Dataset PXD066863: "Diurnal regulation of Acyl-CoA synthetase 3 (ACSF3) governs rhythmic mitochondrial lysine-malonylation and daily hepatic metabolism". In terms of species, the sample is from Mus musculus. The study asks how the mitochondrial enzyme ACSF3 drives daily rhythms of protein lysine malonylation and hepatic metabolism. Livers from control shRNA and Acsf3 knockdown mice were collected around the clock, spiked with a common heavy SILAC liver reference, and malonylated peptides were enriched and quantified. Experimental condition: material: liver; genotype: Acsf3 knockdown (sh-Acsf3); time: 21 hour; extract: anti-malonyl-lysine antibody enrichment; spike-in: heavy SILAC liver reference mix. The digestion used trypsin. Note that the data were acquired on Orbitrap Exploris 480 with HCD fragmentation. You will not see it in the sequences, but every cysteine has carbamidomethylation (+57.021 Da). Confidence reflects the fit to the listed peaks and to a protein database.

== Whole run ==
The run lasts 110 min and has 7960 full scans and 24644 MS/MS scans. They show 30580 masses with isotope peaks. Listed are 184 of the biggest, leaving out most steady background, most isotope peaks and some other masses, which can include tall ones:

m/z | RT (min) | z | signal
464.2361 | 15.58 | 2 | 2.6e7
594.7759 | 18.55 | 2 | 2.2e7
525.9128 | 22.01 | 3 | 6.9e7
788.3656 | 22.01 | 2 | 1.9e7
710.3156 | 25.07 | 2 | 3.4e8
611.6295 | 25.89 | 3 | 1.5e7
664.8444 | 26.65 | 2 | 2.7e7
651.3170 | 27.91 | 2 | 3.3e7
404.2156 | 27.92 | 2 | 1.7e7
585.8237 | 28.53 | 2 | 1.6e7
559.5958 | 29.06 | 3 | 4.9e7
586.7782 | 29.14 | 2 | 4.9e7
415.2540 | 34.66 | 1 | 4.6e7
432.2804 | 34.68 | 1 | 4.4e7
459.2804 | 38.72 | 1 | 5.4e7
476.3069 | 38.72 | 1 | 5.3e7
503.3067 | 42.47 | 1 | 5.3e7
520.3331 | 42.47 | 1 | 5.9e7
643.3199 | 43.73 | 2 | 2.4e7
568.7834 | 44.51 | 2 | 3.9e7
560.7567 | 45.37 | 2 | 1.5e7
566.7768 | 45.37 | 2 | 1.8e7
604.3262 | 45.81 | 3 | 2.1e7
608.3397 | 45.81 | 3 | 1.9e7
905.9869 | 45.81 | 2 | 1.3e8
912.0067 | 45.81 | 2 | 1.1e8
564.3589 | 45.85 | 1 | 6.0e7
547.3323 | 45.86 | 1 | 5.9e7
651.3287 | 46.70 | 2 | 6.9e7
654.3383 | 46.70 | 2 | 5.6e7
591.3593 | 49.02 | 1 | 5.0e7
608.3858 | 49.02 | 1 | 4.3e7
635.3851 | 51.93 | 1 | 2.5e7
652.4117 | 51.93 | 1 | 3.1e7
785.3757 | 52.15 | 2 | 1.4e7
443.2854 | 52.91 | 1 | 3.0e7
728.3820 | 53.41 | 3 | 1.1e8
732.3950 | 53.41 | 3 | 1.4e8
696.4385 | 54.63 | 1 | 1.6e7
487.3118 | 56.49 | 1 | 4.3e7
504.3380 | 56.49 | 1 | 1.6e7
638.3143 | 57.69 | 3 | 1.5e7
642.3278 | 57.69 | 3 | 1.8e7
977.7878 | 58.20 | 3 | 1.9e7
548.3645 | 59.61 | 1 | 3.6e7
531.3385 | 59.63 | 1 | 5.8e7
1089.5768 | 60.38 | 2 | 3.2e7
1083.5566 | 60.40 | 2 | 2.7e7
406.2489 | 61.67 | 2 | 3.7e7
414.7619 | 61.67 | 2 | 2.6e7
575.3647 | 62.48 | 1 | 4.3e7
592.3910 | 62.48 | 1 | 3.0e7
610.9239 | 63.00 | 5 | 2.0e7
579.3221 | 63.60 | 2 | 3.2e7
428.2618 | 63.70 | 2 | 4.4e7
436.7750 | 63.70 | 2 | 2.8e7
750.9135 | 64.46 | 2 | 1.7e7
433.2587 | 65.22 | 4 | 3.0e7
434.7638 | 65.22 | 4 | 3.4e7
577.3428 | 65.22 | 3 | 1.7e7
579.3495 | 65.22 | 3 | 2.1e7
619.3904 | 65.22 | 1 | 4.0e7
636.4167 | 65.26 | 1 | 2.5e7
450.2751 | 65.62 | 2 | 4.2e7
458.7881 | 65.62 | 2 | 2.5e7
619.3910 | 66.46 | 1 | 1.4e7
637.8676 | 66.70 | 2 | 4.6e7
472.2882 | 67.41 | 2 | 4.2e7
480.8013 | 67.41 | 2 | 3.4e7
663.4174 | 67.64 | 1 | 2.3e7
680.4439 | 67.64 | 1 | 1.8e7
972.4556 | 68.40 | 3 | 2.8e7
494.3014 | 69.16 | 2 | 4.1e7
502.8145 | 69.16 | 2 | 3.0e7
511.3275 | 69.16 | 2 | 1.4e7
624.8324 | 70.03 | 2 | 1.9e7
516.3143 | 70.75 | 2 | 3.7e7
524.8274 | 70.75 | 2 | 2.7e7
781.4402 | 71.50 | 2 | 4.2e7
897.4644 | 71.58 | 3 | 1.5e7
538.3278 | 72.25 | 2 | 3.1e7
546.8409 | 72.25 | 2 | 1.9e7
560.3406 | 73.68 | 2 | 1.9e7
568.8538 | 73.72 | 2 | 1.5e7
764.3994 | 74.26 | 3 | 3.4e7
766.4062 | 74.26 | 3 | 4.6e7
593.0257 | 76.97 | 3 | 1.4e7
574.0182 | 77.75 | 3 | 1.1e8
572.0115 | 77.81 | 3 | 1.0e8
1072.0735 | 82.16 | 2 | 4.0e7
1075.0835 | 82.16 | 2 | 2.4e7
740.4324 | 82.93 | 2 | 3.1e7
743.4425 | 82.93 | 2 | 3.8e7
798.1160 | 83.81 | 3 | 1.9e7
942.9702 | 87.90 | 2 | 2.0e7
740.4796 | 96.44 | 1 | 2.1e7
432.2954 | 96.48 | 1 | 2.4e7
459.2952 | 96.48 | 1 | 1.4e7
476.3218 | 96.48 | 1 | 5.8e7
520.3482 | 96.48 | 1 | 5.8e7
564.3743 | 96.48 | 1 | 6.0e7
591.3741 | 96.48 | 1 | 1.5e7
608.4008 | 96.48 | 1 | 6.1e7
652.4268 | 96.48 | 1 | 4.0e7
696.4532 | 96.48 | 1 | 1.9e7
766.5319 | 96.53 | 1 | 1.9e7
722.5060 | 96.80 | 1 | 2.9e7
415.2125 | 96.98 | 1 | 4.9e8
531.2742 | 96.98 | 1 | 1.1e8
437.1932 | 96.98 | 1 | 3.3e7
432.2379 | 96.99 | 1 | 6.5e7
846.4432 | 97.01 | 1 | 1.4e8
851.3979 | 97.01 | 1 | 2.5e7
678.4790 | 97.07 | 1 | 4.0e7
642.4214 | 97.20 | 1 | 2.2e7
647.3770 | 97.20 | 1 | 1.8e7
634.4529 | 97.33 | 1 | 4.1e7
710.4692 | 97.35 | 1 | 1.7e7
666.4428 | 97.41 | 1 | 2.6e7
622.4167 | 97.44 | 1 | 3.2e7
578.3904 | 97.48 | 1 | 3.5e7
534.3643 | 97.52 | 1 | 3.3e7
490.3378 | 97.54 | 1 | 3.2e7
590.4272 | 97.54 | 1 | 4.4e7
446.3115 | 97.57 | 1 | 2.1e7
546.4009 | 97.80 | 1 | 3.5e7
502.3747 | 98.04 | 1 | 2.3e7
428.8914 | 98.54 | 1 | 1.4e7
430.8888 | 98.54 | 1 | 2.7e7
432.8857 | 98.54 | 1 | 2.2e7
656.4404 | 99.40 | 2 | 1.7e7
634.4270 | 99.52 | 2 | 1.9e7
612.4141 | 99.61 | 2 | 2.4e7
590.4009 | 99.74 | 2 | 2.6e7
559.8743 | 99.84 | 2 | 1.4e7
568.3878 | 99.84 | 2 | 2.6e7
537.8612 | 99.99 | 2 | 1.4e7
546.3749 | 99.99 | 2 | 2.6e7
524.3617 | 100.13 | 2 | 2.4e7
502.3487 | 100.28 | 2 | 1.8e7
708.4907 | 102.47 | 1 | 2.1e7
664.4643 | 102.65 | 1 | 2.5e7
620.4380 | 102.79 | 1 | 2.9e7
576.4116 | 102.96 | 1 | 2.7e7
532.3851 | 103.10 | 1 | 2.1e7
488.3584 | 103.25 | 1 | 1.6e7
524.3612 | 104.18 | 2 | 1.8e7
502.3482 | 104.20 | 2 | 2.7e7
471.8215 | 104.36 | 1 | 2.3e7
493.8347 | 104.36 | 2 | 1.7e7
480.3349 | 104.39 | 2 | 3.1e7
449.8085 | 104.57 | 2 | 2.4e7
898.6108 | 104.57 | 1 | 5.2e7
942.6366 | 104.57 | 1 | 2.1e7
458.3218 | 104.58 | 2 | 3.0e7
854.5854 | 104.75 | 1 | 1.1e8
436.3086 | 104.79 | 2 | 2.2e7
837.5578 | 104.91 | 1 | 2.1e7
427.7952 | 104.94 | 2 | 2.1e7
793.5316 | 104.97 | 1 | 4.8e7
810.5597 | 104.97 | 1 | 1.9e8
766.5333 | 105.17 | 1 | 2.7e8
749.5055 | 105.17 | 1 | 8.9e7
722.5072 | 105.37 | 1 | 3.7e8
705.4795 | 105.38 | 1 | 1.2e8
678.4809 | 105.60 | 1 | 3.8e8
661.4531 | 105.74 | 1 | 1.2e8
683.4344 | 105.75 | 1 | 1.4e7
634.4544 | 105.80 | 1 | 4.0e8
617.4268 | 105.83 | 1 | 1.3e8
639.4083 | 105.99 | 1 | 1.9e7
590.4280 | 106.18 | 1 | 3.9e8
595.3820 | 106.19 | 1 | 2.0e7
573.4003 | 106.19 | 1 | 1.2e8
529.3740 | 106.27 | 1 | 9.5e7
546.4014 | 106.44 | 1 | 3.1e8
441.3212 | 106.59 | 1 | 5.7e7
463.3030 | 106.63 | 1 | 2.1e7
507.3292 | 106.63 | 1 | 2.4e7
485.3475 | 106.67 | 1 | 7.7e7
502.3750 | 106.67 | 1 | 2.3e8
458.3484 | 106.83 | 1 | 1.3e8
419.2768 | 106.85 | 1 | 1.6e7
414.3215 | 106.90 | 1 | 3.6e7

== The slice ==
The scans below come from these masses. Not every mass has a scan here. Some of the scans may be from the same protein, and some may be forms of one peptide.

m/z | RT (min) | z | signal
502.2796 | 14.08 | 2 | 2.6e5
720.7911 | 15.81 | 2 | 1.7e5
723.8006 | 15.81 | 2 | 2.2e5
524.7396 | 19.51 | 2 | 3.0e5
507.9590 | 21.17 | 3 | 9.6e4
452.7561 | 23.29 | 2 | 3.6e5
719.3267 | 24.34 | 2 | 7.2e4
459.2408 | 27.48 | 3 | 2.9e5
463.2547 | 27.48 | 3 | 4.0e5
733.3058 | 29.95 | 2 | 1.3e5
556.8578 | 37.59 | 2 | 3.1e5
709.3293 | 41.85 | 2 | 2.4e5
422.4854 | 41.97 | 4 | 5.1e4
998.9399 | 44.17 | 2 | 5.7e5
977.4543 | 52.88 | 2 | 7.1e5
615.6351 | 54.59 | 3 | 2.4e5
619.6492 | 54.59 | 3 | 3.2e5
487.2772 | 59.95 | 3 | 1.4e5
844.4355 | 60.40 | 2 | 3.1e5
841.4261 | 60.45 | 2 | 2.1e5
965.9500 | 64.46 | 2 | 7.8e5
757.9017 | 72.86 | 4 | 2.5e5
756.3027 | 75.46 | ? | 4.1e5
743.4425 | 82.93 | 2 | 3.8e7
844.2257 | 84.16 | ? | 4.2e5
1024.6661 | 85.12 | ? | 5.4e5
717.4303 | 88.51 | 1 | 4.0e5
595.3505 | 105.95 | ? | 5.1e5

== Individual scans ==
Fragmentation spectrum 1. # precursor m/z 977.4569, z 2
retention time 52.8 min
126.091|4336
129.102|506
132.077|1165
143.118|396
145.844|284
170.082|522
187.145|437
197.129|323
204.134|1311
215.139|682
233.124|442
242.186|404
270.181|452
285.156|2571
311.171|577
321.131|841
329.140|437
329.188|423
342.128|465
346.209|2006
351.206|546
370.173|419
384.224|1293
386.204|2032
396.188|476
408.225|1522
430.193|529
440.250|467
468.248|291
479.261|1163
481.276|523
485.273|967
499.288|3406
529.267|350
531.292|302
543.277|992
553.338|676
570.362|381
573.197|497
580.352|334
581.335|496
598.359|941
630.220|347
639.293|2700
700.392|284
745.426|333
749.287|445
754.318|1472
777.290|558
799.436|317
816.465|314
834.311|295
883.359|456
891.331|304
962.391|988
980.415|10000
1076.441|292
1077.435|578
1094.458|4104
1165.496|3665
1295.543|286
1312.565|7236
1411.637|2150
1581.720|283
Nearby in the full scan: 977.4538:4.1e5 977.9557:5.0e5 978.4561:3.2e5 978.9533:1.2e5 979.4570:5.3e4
Top hit: ITNK[Malonyl]VFANPEDCAGFGK
P(correct): 0.99
Assigned peaks:
mz,ion
204.134,y2
351.206,y3
408.225,y4
479.261,y5
639.293,y6
754.318,y7
883.359,y8
980.415,y9
1094.458,y10
1165.496,y11
1312.565,y12
1411.637,y13
215.139,b2
543.277,b4
129.102,y1-H2O
1076.441,y10-H2O
1077.435,y10-NH3
1295.543,y12-NH3
197.129,b2-H2O
311.171,b3-H2O
187.145,a2
342.128,int(PED)
430.193,int(TNK[Malonyl])
573.197,int(PEDCA)
630.220,int(PEDCAG)

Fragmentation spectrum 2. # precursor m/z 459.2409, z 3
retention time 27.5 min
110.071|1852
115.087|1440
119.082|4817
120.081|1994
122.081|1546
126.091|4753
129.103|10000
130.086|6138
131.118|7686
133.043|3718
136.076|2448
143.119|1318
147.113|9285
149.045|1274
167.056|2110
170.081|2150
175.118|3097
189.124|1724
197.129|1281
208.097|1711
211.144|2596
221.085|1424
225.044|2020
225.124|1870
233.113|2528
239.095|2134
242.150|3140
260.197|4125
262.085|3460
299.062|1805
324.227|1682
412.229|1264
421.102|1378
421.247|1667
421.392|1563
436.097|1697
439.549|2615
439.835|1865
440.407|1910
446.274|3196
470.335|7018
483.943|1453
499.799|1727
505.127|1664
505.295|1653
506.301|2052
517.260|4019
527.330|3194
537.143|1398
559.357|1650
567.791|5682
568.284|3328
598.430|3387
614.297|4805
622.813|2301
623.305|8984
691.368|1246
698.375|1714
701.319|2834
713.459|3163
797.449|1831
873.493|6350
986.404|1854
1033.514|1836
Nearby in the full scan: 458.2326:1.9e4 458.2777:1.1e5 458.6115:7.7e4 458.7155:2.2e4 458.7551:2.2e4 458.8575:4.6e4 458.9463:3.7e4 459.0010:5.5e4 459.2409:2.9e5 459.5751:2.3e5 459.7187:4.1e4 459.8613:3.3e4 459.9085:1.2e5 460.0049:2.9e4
Top hit: LQTCCDKPLLK
P(correct): 0.99
Assigned peaks:
mz,ion
147.113,y1
260.197,y2
470.335,y4
598.430,y5
713.459,y6
873.493,y7
1033.514,y8
517.260,y8++
567.791,y9++
242.150,b2
129.103,y1-H2O
130.086,y1-NH3
622.813,y10-H2O++
623.305,y10-NH3++
225.124,b2-NH3
986.404,b8-NH3
324.227,int(PLL)
436.097,int(CCD)
537.143,int(TCCD)
133.043,Imm-C(cam)

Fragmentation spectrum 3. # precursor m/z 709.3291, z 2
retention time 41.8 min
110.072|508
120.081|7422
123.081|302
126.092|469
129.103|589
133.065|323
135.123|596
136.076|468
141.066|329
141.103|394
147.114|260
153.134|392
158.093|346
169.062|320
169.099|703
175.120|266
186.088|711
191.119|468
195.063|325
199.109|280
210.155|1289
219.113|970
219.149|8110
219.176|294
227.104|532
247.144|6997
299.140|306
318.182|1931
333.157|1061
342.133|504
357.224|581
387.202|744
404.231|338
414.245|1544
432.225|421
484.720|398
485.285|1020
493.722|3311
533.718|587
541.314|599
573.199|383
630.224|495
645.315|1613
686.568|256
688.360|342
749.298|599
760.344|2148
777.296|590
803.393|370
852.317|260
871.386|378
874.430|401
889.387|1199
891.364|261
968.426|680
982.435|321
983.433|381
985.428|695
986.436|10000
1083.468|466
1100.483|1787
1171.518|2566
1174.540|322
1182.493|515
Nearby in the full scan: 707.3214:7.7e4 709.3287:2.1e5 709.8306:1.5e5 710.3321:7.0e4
Top hit: VFANPEDCAGFGK[Label:13C(6)]
P(correct): 0.99
Assigned peaks:
mz,ion
153.134,y1
210.155,y2
357.224,y3
414.245,y4
485.285,y5
645.315,y6
760.344,y7
889.387,y8
986.436,y9
493.722,y9++
1100.483,y10
1171.518,y11
247.144,b2
318.182,b3
432.225,b4
135.123,y1-H2O
968.426,y9-H2O
484.720,y9-H2O++
219.149,a2
404.231,a4
158.093,int(AN-CO)
186.088,int(AN)
191.119,int(FA-CO)
199.109,int(PE-CO)
219.113,int(FA)
227.104,int(PE)
333.157,int(FAN)
342.133,int(PED)
573.199,int(PEDCA)
630.224,int(PEDCAG)
120.081,Imm-F

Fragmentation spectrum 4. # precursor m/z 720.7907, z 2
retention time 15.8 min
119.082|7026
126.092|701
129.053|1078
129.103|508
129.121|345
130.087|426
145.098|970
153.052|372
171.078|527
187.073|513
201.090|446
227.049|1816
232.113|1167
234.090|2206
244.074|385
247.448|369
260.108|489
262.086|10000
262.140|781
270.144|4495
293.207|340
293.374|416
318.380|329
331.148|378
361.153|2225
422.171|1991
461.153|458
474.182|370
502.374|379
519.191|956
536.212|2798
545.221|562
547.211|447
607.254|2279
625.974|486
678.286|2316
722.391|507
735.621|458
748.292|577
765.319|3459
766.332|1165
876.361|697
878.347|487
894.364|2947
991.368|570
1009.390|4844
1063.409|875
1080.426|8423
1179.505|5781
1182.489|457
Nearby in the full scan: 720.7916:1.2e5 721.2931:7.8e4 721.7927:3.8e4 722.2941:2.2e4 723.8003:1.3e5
Top hit: TCVADESAANCDK
P(correct): 0.99
Assigned peaks:
mz,ion
262.140,y2
422.171,y3
536.212,y4
607.254,y5
678.286,y6
765.319,y7
894.364,y8
1009.390,y9
1080.426,y10
1179.505,y11
262.086,b2
361.153,b3
547.211,b5
129.103,y1-H2O
130.087,y1-NH3
519.191,y4-NH3
748.292,y7-NH3
876.361,y8-H2O
991.368,y9-H2O
1063.409,y10-NH3
244.074,b2-H2O
234.090,a2
187.073,int(AD)
232.113,int(CV-CO)
260.108,int(CV)

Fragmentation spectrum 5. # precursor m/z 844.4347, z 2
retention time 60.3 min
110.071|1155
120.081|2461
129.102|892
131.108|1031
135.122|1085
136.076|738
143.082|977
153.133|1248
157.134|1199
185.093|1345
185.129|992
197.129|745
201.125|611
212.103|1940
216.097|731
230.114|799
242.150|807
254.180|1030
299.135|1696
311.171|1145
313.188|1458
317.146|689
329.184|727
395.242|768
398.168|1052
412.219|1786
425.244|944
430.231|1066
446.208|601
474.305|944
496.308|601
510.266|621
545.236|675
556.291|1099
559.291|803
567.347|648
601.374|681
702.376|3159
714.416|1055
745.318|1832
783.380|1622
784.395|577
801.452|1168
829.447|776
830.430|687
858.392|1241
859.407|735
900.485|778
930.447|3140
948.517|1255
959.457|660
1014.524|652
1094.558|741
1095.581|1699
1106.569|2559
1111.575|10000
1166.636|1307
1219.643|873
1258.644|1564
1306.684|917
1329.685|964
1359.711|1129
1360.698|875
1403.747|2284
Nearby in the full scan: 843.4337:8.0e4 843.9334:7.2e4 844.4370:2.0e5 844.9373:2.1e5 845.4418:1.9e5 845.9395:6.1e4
Top hit: LSQTFPNADFAEITK[Label:13C(6)]
P(correct): 0.99
Assigned peaks:
mz,ion
153.133,y1
254.180,y2
496.308,y4
567.347,y5
714.416,y6
829.447,y7
900.485,y8
1014.524,y9
1111.575,y10
556.291,y10++
1258.644,y11
201.125,b2
329.184,b3
430.231,b4
135.122,y1-H2O
1094.558,y10-NH3
311.171,b3-H2O
412.219,b4-H2O
559.291,b5-H2O
299.135,int(SQT-H2O)
317.146,int(SQT)
398.168,int(PNAD)
545.236,int(PNADF)
120.081,Imm-F

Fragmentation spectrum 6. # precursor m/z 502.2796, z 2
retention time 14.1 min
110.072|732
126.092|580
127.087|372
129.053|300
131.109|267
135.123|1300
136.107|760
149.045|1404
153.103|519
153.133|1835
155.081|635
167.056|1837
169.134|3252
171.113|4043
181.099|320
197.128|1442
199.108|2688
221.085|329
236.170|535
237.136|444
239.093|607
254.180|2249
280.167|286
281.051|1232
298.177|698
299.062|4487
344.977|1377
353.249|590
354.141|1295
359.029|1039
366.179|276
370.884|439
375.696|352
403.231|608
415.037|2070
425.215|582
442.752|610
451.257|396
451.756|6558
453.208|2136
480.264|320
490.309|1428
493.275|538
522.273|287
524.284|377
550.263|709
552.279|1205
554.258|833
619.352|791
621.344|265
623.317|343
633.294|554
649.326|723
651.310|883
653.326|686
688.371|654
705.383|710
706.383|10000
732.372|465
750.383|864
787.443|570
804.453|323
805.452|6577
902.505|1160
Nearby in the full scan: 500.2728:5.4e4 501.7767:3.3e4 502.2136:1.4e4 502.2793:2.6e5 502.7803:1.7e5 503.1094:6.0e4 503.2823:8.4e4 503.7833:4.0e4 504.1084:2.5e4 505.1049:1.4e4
Top hit: TPVSEHVTK[Label:13C(6)]
P(correct): 0.99
Assigned peaks:
mz,ion
153.133,y1
254.180,y2
353.249,y3
490.309,y4
619.352,y5
706.383,y6
805.452,y7
403.231,y7++
902.505,y8
451.756,y8++
199.108,b2
298.177,b3
651.310,b6
750.383,b7
375.696,b7++
135.123,y1-H2O
136.107,y1-NH3
236.170,y2-H2O
688.371,y6-H2O
787.443,y7-H2O
442.752,y8-H2O++
181.099,b2-H2O
280.167,b3-H2O
633.294,b6-H2O
732.372,b7-H2O
171.113,a2
623.317,a6
493.275,p-H2O++
169.134,int(PV-CO)
197.128,int(PV)
237.136,int(HV)
354.141,int(SEH)
366.179,int(EHV)
453.208,int(VSEH)
550.263,int(PVSEH)
110.072,Imm-H

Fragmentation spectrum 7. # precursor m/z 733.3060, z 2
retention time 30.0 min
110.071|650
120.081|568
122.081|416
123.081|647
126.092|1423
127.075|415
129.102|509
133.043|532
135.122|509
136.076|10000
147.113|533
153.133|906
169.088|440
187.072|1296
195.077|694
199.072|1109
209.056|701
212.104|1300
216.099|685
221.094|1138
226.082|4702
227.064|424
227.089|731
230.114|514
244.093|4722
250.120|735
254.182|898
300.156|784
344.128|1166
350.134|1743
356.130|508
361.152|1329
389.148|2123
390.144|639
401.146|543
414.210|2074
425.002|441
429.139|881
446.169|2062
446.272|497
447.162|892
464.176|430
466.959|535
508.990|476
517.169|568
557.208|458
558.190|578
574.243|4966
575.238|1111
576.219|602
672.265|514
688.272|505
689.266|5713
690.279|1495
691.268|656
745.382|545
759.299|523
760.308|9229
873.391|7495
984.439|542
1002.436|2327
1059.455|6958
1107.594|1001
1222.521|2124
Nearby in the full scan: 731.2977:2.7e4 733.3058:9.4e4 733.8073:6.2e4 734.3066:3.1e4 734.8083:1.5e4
Top hit: ENYGELADCCTK[Label:13C(6)]
P(correct): 0.99
Assigned peaks:
mz,ion
153.133,y1
254.182,y2
414.210,y3
574.243,y4
689.266,y5
760.308,y6
873.391,y7
1002.436,y8
1059.455,y9
1222.521,y10
244.093,b2
464.176,b4
135.122,y1-H2O
226.082,b2-H2O
227.064,b2-NH3
389.148,b3-H2O
446.169,b4-H2O
216.099,a2
187.072,int(GE)
221.094,int(YG)
300.156,int(GEL)
350.134,int(YGE)
133.043,Imm-C(cam)
136.076,Imm-Y

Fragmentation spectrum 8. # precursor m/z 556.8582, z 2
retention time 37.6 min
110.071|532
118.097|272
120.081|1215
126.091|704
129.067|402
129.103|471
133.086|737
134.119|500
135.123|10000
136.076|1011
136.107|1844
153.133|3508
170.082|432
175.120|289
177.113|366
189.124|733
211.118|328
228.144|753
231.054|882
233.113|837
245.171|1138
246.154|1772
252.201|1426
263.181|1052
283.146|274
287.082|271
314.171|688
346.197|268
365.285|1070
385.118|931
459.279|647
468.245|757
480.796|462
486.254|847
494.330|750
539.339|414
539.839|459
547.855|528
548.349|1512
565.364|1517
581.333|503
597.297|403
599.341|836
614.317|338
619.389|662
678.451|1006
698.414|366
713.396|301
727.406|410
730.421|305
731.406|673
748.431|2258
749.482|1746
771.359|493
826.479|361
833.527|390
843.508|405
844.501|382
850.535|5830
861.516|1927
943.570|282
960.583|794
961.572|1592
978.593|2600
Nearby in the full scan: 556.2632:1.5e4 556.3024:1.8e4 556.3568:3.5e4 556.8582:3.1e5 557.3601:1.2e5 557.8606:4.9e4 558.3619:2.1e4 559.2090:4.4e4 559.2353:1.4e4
Top hit: K[Label:13C(6)]QTALAELVK[Label:13C(6)]
P(correct): 0.99
Assigned peaks:
mz,ion
153.133,y1
252.201,y2
365.285,y3
494.330,y4
565.364,y5
678.451,y6
749.482,y7
850.535,y8
978.593,y9
263.181,b2
548.349,b5
619.389,b6
748.431,b7
861.516,b8
960.583,b9
480.796,b9++
135.123,y1-H2O
136.107,y1-NH3
961.572,y9-NH3
245.171,b2-H2O
246.154,b2-NH3
730.421,b7-H2O
731.406,b7-NH3
843.508,b8-H2O
547.855,p-H2O++
314.171,int(LAE)

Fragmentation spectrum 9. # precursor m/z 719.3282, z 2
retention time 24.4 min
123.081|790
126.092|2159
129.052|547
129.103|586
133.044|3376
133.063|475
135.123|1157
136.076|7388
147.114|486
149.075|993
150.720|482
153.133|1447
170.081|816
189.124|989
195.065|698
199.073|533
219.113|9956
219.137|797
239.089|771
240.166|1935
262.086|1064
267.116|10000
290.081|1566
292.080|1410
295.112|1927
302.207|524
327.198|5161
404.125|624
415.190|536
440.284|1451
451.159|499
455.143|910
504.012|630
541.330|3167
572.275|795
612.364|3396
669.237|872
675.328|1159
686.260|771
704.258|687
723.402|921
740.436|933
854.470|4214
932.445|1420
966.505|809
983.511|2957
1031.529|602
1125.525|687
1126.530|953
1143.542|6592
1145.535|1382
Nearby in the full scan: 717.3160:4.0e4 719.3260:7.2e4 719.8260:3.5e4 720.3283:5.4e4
Top hit: YMCENQATISSK[Label:13C(6)]
P(correct): 0.99
Assigned peaks:
mz,ion
153.133,y1
240.166,y2
327.198,y3
440.284,y4
541.330,y5
612.364,y6
854.470,y8
983.511,y9
1143.542,y10
572.275,y10++
295.112,b2
455.143,b3
135.123,y1-H2O
723.402,y7-NH3
1125.525,y10-H2O
267.116,a2
262.086,int(CE-CO)
290.081,int(CE)
292.080,int(MC)
404.125,int(CEN)
133.044,Imm-C(cam)
136.076,Imm-Y
1126.530,y10-H2O isotope

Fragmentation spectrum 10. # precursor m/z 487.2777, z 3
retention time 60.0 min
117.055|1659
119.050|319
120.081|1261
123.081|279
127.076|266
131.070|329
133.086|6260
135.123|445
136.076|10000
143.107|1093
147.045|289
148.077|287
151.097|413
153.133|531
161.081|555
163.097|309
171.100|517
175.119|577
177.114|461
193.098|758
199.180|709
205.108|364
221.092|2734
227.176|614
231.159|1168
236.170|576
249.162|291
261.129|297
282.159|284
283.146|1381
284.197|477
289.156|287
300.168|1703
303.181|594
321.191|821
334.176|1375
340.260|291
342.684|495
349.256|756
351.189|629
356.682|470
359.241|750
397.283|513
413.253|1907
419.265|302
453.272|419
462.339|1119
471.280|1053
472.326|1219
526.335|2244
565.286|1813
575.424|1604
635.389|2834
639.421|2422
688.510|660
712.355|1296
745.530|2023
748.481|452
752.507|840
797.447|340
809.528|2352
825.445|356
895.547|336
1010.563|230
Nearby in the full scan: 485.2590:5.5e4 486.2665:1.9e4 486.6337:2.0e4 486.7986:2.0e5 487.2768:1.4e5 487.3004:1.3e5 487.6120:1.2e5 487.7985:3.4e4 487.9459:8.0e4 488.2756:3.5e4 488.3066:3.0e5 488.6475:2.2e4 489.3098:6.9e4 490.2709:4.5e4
Top hit: RGHVDFIYLALR
P(correct): 0.99
Assigned peaks:
mz,ion
175.119,y1
359.241,y3
472.326,y4
635.389,y5
748.481,y6
895.547,y7
1010.563,y8
351.189,b3
565.286,b5
283.146,b5++
712.355,b6
356.682,b6++
825.445,b7
797.447,a7
120.081,Imm-F
136.076,Imm-Y

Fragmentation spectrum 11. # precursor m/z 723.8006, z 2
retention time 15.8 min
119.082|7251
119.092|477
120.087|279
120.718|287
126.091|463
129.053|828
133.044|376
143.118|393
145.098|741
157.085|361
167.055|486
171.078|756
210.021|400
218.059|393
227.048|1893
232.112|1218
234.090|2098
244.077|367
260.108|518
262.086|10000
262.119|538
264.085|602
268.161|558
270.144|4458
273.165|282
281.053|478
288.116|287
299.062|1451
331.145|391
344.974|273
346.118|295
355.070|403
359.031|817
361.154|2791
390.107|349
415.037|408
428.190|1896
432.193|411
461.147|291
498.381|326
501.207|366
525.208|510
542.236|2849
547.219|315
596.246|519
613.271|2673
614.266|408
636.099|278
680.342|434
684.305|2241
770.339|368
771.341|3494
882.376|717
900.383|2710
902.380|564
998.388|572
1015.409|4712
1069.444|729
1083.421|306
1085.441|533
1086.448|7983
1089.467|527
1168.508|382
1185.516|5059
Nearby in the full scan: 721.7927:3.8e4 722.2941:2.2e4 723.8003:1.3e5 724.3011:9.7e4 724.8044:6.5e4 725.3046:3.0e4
Compared with scan 4, this peptide measures about 6.02 Da heavier. Recurring here: that scan's b2, b3 and b5. Shifted by that mass: that scan's y2 to 268.161, y3 to 428.190, y4 to 542.236, y5 to 613.271, y6 to 684.305.
Top hit: TCVADESAANCDK[Label:13C(6)]
P(correct): 0.99
Assigned peaks:
mz,ion
268.161,y2
428.190,y3
542.236,y4
613.271,y5
684.305,y6
771.341,y7
900.383,y8
1015.409,y9
1086.448,y10
1185.516,y11
262.086,b2
361.154,b3
432.193,b4
547.219,b5
525.208,y4-NH3
596.246,y5-NH3
882.376,y8-H2O
998.388,y9-NH3
244.077,b2-H2O
234.090,a2
232.112,int(CV-CO)
260.108,int(CV)
331.145,int(CVA)
346.118,int(ANC)
390.107,int(NCD)
461.147,int(ANCD)
133.044,Imm-C(cam)

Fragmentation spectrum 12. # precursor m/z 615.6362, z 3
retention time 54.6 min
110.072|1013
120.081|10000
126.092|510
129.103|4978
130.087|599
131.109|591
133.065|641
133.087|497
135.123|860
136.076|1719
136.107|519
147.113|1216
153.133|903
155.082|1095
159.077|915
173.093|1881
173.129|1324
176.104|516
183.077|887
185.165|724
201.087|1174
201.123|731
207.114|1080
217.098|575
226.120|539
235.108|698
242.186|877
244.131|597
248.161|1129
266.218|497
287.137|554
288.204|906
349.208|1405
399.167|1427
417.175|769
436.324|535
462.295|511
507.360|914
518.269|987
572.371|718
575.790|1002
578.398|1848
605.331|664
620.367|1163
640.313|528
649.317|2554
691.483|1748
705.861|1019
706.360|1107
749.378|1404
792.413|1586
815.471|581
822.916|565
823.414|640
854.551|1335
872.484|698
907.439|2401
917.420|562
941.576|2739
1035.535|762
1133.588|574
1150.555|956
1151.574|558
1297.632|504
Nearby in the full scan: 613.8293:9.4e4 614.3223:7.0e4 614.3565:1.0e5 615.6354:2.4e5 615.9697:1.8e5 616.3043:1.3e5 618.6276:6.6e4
Top hit: EAFSLFDKDGDGTITTK
P(correct): 0.99
Assigned peaks:
mz,ion
147.113,y1
248.161,y2
349.208,y3
462.295,y4
620.367,y6
792.413,y8
907.439,y9
1035.535,y10
518.269,y10++
1150.555,y11
575.790,y11++
1297.632,y12
649.317,y12++
705.861,y13++
749.378,y14++
822.916,y15++
201.087,b2
129.103,y1-H2O
130.087,y1-NH3
640.313,y12-H2O++
183.077,b2-H2O
417.175,b4-H2O
173.093,a2
159.077,int(GT)
173.129,int(SL-CO)
201.123,int(SL)
207.114,int(FS-CO)
217.098,int(FS-H2O)
235.108,int(FS)
244.131,int(DK)
120.081,Imm-F
706.360,y13++ isotope
823.414,y15++ isotope

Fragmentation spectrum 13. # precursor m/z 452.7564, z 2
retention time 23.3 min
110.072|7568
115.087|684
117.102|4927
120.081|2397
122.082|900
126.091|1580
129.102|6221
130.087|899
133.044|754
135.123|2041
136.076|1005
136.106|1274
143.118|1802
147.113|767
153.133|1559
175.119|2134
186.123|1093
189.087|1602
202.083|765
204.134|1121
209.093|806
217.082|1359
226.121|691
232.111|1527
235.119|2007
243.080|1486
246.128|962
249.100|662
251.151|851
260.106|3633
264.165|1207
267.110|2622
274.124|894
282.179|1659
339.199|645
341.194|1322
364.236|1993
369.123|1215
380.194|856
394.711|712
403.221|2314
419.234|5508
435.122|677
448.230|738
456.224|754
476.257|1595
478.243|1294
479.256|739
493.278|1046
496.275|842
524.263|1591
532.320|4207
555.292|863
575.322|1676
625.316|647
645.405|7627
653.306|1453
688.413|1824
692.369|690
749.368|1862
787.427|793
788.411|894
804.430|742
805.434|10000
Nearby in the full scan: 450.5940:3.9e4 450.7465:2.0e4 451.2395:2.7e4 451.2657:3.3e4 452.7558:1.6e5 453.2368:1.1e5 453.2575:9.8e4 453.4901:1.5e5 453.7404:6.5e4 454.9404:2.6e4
Top hit: VCLLHEK[Label:13C(6)]
P(correct): 0.99
Assigned peaks:
mz,ion
153.133,y1
282.179,y2
419.234,y3
532.320,y4
645.405,y5
805.434,y6
403.221,y6++
260.106,b2
135.123,y1-H2O
136.106,y1-NH3
264.165,y2-H2O
787.427,y6-H2O
788.411,y6-NH3
394.711,y6-NH3++
232.111,a2
246.128,int(CL-CO)
249.100,int(HE-H2O)
251.151,int(LH)
267.110,int(HE)
274.124,int(CL)
364.236,int(LLH)
380.194,int(LHE)
493.278,int(LLHE)
524.263,int(CLLH)
110.072,Imm-H
133.044,Imm-C(cam)

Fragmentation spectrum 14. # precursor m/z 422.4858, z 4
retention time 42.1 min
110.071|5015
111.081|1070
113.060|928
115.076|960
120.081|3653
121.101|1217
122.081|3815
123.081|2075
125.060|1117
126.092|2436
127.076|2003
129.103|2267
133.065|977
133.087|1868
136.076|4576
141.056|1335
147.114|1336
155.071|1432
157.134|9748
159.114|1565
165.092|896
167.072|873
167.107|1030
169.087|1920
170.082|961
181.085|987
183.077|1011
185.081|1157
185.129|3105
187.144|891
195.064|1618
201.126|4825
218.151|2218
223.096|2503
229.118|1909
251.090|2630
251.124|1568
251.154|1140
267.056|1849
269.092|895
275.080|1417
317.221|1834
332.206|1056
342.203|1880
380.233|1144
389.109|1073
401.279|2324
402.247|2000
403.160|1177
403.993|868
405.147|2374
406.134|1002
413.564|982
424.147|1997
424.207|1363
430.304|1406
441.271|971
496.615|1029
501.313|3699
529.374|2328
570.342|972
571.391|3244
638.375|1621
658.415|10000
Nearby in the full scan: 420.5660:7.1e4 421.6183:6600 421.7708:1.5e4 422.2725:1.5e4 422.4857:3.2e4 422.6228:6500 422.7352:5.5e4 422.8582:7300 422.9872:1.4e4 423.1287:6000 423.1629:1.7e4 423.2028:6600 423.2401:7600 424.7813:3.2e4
Top hit: AQSVYHLHIHVLGGR
P(correct): 0.65
Assigned peaks:
mz,ion
402.247,y4
501.313,y5
638.375,y6
251.154,y7+++
496.615,y13+++
183.077,b2-NH3
110.071,Imm-H
136.076,Imm-Y

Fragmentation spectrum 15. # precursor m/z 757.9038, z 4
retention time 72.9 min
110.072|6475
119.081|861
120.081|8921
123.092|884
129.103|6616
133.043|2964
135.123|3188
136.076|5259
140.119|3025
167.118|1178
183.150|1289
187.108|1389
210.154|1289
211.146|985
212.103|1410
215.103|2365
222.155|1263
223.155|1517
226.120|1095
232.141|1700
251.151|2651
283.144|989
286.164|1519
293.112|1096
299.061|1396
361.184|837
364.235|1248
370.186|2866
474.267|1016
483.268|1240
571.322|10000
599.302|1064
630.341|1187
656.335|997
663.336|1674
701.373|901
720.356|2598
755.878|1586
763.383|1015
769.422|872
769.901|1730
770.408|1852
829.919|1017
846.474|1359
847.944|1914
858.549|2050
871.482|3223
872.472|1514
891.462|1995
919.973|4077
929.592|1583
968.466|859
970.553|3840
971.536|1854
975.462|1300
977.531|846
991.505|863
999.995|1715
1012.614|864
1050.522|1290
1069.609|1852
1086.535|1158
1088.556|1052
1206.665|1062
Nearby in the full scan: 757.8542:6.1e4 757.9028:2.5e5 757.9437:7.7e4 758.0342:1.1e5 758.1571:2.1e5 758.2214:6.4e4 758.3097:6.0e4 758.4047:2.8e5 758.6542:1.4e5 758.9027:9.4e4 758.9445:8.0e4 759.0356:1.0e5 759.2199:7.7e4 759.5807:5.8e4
Top hit: VDLSK[Label:13C(6)]PLVATCGSGVTACHVVLGAFLCGK[Label:13C(6)]
P(correct): 0.99
Assigned peaks:
mz,ion
210.154,y2
370.186,y3
483.268,y4
630.341,y5
701.373,y6
871.482,y8
970.553,y9
1069.609,y10
1206.665,y11
769.901,y14++
847.944,y16++
891.462,y17++
919.973,y18++
999.995,y19++
1050.522,y20++
215.103,b2
858.549,b8
929.592,b9
135.123,y1-H2O
1012.614,b10-H2O
187.108,a2
183.150,int(PL-CO)
211.146,int(PL)
222.155,int(SK[Label:13C(6)])
110.072,Imm-H
120.081,Imm-F
133.043,Imm-C(cam)
770.408,y14++ isotope

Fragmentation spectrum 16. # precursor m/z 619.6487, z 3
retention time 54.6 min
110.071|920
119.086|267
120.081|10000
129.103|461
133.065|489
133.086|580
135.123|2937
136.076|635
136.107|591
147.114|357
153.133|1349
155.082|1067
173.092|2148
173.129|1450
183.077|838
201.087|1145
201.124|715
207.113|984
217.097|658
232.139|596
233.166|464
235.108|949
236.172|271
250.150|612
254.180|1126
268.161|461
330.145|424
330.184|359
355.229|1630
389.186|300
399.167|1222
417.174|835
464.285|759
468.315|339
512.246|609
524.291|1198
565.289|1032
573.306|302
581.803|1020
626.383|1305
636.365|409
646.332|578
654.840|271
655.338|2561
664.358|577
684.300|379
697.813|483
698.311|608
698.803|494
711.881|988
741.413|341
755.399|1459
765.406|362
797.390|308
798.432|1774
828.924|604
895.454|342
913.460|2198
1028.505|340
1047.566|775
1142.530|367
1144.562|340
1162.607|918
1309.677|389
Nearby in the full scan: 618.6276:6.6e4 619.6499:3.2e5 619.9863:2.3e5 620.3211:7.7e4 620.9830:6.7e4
Compared with scan 12, the neutral mass is about 12.04 Da heavier. The peaks in common include that scan's b2. Moved by the same mass, divided by the ion's charge: scan 12's y10 to 1047.566, y10++ to 524.291, y11 to 1162.607, y11++ to 581.803, y12 to 1309.677.
Top hit: EAFSLFDK[Label:13C(6)]DGDGTITTK[Label:13C(6)]
P(correct): 0.99
Assigned peaks:
mz,ion
153.133,y1
254.180,y2
355.229,y3
468.315,y4
626.383,y6
741.413,y7
798.432,y8
913.460,y9
1047.566,y10
524.291,y10++
1162.607,y11
581.803,y11++
1309.677,y12
655.338,y12++
711.881,y13++
755.399,y14++
828.924,y15++
201.087,b2
135.123,y1-H2O
136.107,y1-NH3
236.172,y2-H2O
895.454,y9-H2O
646.332,y12-H2O++
183.077,b2-H2O
330.145,b3-H2O
417.174,b4-H2O
173.092,a2
173.129,int(SL-CO)
201.124,int(SL)
207.113,int(FS-CO)
217.097,int(FS-H2O)
235.108,int(FS)
250.150,int(DK[Label:13C(6)])
512.246,int(FDK[Label:13C(6)]D)
120.081,Imm-F

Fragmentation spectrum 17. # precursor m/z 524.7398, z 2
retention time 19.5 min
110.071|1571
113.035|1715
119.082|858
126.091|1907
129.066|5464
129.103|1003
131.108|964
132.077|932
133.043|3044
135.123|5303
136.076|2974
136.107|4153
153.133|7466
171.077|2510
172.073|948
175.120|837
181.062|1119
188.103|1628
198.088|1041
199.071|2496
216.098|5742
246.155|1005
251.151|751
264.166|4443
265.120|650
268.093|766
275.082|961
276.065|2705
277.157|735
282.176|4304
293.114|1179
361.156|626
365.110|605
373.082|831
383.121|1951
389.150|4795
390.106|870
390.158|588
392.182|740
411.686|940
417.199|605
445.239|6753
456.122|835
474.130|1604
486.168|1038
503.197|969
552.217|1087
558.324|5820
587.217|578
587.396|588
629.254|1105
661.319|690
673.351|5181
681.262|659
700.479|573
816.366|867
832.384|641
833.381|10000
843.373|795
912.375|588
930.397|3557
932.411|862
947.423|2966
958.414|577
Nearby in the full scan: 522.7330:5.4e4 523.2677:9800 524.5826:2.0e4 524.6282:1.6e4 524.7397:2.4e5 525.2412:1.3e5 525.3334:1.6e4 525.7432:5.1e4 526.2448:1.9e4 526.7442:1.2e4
Top hit: TNCDLYEK[Label:13C(6)]
P(correct): 0.99
Assigned peaks:
mz,ion
153.133,y1
282.176,y2
445.239,y3
558.324,y4
673.351,y5
833.381,y6
417.199,y6++
947.423,y7
216.098,b2
135.123,y1-H2O
136.107,y1-NH3
264.166,y2-H2O
930.397,y7-NH3
198.088,b2-H2O
199.071,b2-NH3
474.130,b4-NH3
587.217,b5-NH3
188.103,a2
265.120,int(YE-CO)
275.082,int(NC)
276.065,int(CD)
277.157,int(LY)
293.114,int(YE)
389.150,int(CDL)
390.106,int(NCD)
392.182,int(DLY)
552.217,int(CDLY)
133.043,Imm-C(cam)
136.076,Imm-Y

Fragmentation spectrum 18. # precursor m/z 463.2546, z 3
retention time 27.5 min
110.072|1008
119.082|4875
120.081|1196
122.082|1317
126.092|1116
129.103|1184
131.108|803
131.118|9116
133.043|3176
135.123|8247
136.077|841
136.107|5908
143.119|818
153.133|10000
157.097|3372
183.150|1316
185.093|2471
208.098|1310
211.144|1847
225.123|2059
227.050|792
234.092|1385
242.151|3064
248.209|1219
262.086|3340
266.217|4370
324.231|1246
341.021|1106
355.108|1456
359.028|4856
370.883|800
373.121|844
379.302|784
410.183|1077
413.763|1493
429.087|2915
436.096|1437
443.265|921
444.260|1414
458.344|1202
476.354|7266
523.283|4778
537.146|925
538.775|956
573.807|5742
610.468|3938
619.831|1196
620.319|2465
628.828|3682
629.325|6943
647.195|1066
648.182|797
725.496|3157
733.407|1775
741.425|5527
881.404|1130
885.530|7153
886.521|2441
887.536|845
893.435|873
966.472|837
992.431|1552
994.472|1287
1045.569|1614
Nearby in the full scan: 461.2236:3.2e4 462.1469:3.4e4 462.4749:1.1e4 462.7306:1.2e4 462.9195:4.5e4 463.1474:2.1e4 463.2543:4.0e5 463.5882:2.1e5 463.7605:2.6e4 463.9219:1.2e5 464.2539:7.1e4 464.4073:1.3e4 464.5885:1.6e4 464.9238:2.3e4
Relative to scan 2, the neutral mass is about 12.04 Da heavier. Shared peaks include scan 2's b2. Shifted by that mass, divided by the ion's charge: that scan's y5 to 610.468, y6 to 725.496, y7 to 885.530, y8 to 1045.569, y8++ to 523.283.
Top hit: LQTCCDK[Label:13C(6)]PLLK[Label:13C(6)]
P(correct): 0.99
Assigned peaks:
mz,ion
153.133,y1
266.217,y2
379.302,y3
476.354,y4
610.468,y5
725.496,y6
885.530,y7
443.265,y7++
1045.569,y8
523.283,y8++
573.807,y9++
242.151,b2
135.123,y1-H2O
136.107,y1-NH3
248.209,y2-H2O
458.344,y4-H2O
628.828,y10-H2O++
629.325,y10-NH3++
225.123,b2-NH3
992.431,b8-NH3
183.150,int(PL-CO)
211.144,int(PL)
234.092,int(TC-CO)
262.086,int(TC)
324.231,int(PLL)
410.183,int(CDK[Label:13C(6)])
436.096,int(CCD)
537.146,int(TCCD)
133.043,Imm-C(cam)

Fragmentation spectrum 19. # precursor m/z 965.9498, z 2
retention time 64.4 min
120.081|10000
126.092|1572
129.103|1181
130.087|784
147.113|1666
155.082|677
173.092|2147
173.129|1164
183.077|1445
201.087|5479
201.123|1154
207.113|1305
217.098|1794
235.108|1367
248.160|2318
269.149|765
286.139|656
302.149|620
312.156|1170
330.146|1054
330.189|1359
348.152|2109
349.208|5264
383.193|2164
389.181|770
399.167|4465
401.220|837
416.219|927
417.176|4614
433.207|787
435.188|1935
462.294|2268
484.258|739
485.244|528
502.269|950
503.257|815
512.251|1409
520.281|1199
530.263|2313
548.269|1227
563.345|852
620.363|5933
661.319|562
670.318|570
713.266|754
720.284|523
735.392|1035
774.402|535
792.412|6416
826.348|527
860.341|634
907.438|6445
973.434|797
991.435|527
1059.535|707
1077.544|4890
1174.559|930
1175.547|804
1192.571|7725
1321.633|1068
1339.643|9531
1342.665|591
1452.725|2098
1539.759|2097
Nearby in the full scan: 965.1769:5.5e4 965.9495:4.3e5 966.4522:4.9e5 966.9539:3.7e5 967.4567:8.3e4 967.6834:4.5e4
Compared with scan 12, the neutral mass is about 86.00 Da heavier. Shared peaks include that scan's b2, y1, y2, y3, y4, y6, y8 and y9.
Top hit: EAFSLFDK[Malonyl]DGDGTITTK
P(correct): 0.99
Assigned peaks:
mz,ion
147.113,y1
248.160,y2
349.208,y3
462.294,y4
563.345,y5
620.363,y6
735.392,y7
792.412,y8
907.438,y9
201.087,b2
348.152,b3
435.188,b4
548.269,b5
129.103,y1-H2O
130.087,y1-NH3
774.402,y8-H2O
183.077,b2-H2O
330.146,b3-H2O
417.176,b4-H2O
530.263,b5-H2O
173.092,a2
520.281,a5
173.129,int(SL-CO)
201.123,int(SL)
207.113,int(FS-CO)
217.098,int(FS-H2O)
235.108,int(FS)
120.081,Imm-F

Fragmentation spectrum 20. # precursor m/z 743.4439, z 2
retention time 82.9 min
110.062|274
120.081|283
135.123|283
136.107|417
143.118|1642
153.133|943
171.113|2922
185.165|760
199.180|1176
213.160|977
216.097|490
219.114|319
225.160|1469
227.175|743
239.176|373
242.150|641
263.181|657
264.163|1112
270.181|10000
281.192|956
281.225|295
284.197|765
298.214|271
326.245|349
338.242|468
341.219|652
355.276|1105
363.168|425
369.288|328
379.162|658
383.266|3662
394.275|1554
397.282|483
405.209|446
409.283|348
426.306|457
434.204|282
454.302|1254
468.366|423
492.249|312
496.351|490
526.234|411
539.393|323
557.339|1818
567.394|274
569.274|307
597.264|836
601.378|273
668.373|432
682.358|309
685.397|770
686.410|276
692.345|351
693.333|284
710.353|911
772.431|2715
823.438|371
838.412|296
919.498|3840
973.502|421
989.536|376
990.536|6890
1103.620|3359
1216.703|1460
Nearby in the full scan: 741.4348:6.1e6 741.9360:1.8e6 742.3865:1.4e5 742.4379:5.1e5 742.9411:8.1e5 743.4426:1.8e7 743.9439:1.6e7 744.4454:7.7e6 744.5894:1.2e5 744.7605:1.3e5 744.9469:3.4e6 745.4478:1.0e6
Top hit: GLVLIAFSQYLQK[Label:13C(6)]
P(correct): 0.99
Assigned peaks:
mz,ion
153.133,y1
281.192,y2
394.275,y3
557.339,y4
685.397,y5
772.431,y6
919.498,y7
990.536,y8
1103.620,y9
1216.703,y10
171.113,b2
270.181,b3
383.266,b4
496.351,b5
135.123,y1-H2O
136.107,y1-NH3
263.181,y2-H2O
264.163,y2-NH3
668.373,y5-NH3
973.502,y8-NH3
143.118,a2
185.165,int(LV-CO)
199.180,int(LI-CO)
213.160,int(LV)
216.097,int(SQ)
219.114,int(AF)
227.175,int(LI)
242.150,int(LQ)
298.214,int(LIA)
326.245,int(LVL)
363.168,int(FSQ)
379.162,int(SQY)
397.282,int(VLIA)
434.204,int(AFSQ)
492.249,int(SQYL)
526.234,int(FSQY)
120.081,Imm-F

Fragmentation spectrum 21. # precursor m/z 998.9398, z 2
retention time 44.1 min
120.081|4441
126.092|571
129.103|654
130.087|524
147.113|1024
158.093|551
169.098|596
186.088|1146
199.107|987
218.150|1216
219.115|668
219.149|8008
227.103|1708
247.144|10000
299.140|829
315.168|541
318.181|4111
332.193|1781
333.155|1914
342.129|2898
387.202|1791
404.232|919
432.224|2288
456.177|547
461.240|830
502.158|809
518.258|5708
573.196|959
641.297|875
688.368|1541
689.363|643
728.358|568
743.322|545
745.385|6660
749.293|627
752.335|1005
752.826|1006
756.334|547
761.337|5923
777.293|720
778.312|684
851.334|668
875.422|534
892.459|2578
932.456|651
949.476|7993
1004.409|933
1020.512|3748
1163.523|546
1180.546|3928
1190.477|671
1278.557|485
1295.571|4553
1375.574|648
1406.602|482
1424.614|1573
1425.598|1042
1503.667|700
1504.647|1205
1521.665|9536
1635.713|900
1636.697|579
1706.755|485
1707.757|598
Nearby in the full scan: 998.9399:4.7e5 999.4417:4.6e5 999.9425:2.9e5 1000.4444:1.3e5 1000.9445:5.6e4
Relative to scan 3, this peptide measures about 579.22 Da heavier. Shared peaks include scan 3's b2, b3 and b4.
Top hit: VFANPEDCAGFGK[Malonyl]GENAK
P(correct): 0.99
Assigned peaks:
mz,ion
147.113,y1
218.150,y2
332.193,y3
461.240,y4
518.258,y5
247.144,b2
318.181,b3
432.224,b4
1004.409,b9
129.103,y1-H2O
130.087,y1-NH3
315.168,y3-NH3
641.297,b6-NH3
219.149,a2
404.232,a4
333.155,int(FAN)
342.129,int(PED)
502.158,int(PEDC)
573.196,int(PEDCA)
120.081,Imm-F

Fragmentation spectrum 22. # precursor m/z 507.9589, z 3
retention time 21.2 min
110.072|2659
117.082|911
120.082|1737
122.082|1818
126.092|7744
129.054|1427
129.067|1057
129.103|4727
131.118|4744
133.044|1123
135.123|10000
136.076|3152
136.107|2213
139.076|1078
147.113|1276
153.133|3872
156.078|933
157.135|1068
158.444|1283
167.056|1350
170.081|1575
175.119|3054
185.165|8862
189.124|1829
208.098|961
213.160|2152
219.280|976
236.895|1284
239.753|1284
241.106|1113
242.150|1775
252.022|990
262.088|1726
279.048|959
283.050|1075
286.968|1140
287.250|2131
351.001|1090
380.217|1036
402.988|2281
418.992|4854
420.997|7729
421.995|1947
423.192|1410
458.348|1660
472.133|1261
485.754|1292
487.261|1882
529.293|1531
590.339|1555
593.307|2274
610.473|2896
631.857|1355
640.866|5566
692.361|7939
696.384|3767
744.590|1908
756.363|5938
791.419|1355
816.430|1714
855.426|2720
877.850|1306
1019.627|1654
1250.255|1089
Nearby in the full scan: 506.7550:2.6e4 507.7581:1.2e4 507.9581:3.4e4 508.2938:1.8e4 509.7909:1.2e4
Against scan 18, the neutral mass is about 134.11 Da heavier. Shared peaks include that scan's b2 and y1. Moved by the same mass, divided by the ion's charge: scan 18's y4 to 610.473 (y5 here), y5 to 744.590 (y6 here), y7 to 1019.627 (y8 here), y8++ to 590.339 (y9++ here), y9++ to 640.866 (y10++ here).
Top hit: LQTCCDK[Label:13C(6)]PLLK[Label:13C(6)]K[Label:13C(6)]
P(correct): 0.99
Assigned peaks:
mz,ion
153.133,y1
287.250,y2
610.473,y5
744.590,y6
1019.627,y8
590.339,y9++
640.866,y10++
242.150,b2
135.123,y1-H2O
136.107,y1-NH3
631.857,y10-H2O++
696.384,y11-NH3++
133.044,Imm-C(cam)

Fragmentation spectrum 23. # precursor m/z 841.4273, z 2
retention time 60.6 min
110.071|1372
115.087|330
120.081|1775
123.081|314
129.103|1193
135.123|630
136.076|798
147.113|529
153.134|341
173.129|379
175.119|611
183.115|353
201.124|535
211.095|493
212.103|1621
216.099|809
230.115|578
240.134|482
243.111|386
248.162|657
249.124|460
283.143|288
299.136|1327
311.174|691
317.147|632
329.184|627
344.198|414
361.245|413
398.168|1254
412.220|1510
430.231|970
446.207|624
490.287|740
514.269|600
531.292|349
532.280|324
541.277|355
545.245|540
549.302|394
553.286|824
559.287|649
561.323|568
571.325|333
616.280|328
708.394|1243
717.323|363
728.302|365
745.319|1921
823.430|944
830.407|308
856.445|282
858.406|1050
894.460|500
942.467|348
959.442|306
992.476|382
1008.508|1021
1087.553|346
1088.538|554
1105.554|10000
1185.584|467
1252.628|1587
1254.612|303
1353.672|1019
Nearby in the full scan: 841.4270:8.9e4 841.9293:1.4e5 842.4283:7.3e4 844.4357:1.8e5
Against scan 5, the neutral mass is about 6.01 Da lighter. The peaks in common include scan 5's b2, b3 and b4. Moved by the same mass: scan 5's y1 to 147.113, y2 to 248.162, y4 to 490.287, y5 to 561.323, y6 to 708.394.
Top hit: LSQTFPNADFAEITK
P(correct): 0.99
Assigned peaks:
mz,ion
147.113,y1
248.162,y2
361.245,y3
490.287,y4
561.323,y5
708.394,y6
823.430,y7
412.220,y7++
894.460,y8
1008.508,y9
1105.554,y10
553.286,y10++
1252.628,y11
1353.672,y12
201.124,b2
329.184,b3
430.231,b4
129.103,y1-H2O
1087.553,y10-H2O
1088.538,y10-NH3
183.115,b2-H2O
311.174,b3-H2O
559.287,b5-H2O
173.129,a2
212.103,int(PN)
216.099,int(SQ)
230.115,int(QT)
249.124,int(TF)
283.143,int(PNA)
299.136,int(SQT-H2O)
317.147,int(SQT)
398.168,int(PNAD)
120.081,Imm-F

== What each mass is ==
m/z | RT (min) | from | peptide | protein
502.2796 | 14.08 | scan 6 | TPVSEHVTK[Label:13C(6)] | Alb
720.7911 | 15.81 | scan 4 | TCVADESAANCDK | Alb
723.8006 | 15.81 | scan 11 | TCVADESAANCDK[Label:13C(6)] | Alb
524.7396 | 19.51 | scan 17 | TNCDLYEK[Label:13C(6)] | Alb
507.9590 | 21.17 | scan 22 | LQTCCDK[Label:13C(6)]PLLK[Label:13C(6)]K[Label:13C(6)] | Alb
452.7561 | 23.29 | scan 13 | VCLLHEK[Label:13C(6)] | Alb
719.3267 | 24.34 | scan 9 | YMCENQATISSK[Label:13C(6)] | Alb
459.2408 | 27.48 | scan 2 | LQTCCDKPLLK | Alb
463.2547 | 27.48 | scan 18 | LQTCCDK[Label:13C(6)]PLLK[Label:13C(6)] | Alb
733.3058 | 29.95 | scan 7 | ENYGELADCCTK[Label:13C(6)] | Alb
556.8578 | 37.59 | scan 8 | K[Label:13C(6)]QTALAELVK[Label:13C(6)] | Alb
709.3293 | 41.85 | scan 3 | VFANPEDCAGFGK[Label:13C(6)] | Mgst1
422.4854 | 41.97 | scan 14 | AQSVYHLHIHVLGGR (uncertain) | Hint2, if the peptide is right
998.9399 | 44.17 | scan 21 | VFANPEDCAGFGK[Malonyl]GENAK | Mgst1
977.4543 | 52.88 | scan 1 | ITNK[Malonyl]VFANPEDCAGFGK | Mgst1
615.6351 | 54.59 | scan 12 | EAFSLFDKDGDGTITTK | Calm1
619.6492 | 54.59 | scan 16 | EAFSLFDK[Label:13C(6)]DGDGTITTK[Label:13C(6)] | Calm1
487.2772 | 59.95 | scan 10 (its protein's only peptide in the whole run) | RGHVDFIYLALR | Ecsit (rests on one peptide)
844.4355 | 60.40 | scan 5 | LSQTFPNADFAEITK[Label:13C(6)] | Alb
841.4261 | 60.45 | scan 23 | LSQTFPNADFAEITK | Alb
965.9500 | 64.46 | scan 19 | EAFSLFDK[Malonyl]DGDGTITTK | Calm1
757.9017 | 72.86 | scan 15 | VDLSK[Label:13C(6)]PLVATCGSGVTACHVVLGAFLCGK[Label:13C(6)] | Mpst
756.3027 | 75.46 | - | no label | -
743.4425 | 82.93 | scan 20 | GLVLIAFSQYLQK[Label:13C(6)] | Alb
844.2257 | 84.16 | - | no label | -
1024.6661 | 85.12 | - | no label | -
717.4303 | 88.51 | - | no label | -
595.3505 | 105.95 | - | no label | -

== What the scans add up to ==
- Scans 1, 3 and 21: 3 peptides of Microsomal glutathione S-transferase 1 (Mgst1, Q91VS7). These scans cover residues 39-60 of its 155 residues.
- Scans 2, 4, 5, 6, 7, 8, 9, 11, 13, 17, 18, 20, 22 and 23: 11 peptides of Albumin (Alb, P07724). These scans cover residues 45-57, 76-88, 106-117, 243-257, 287-310, 414-421, 484-499 and 549-558 of its 608 residues.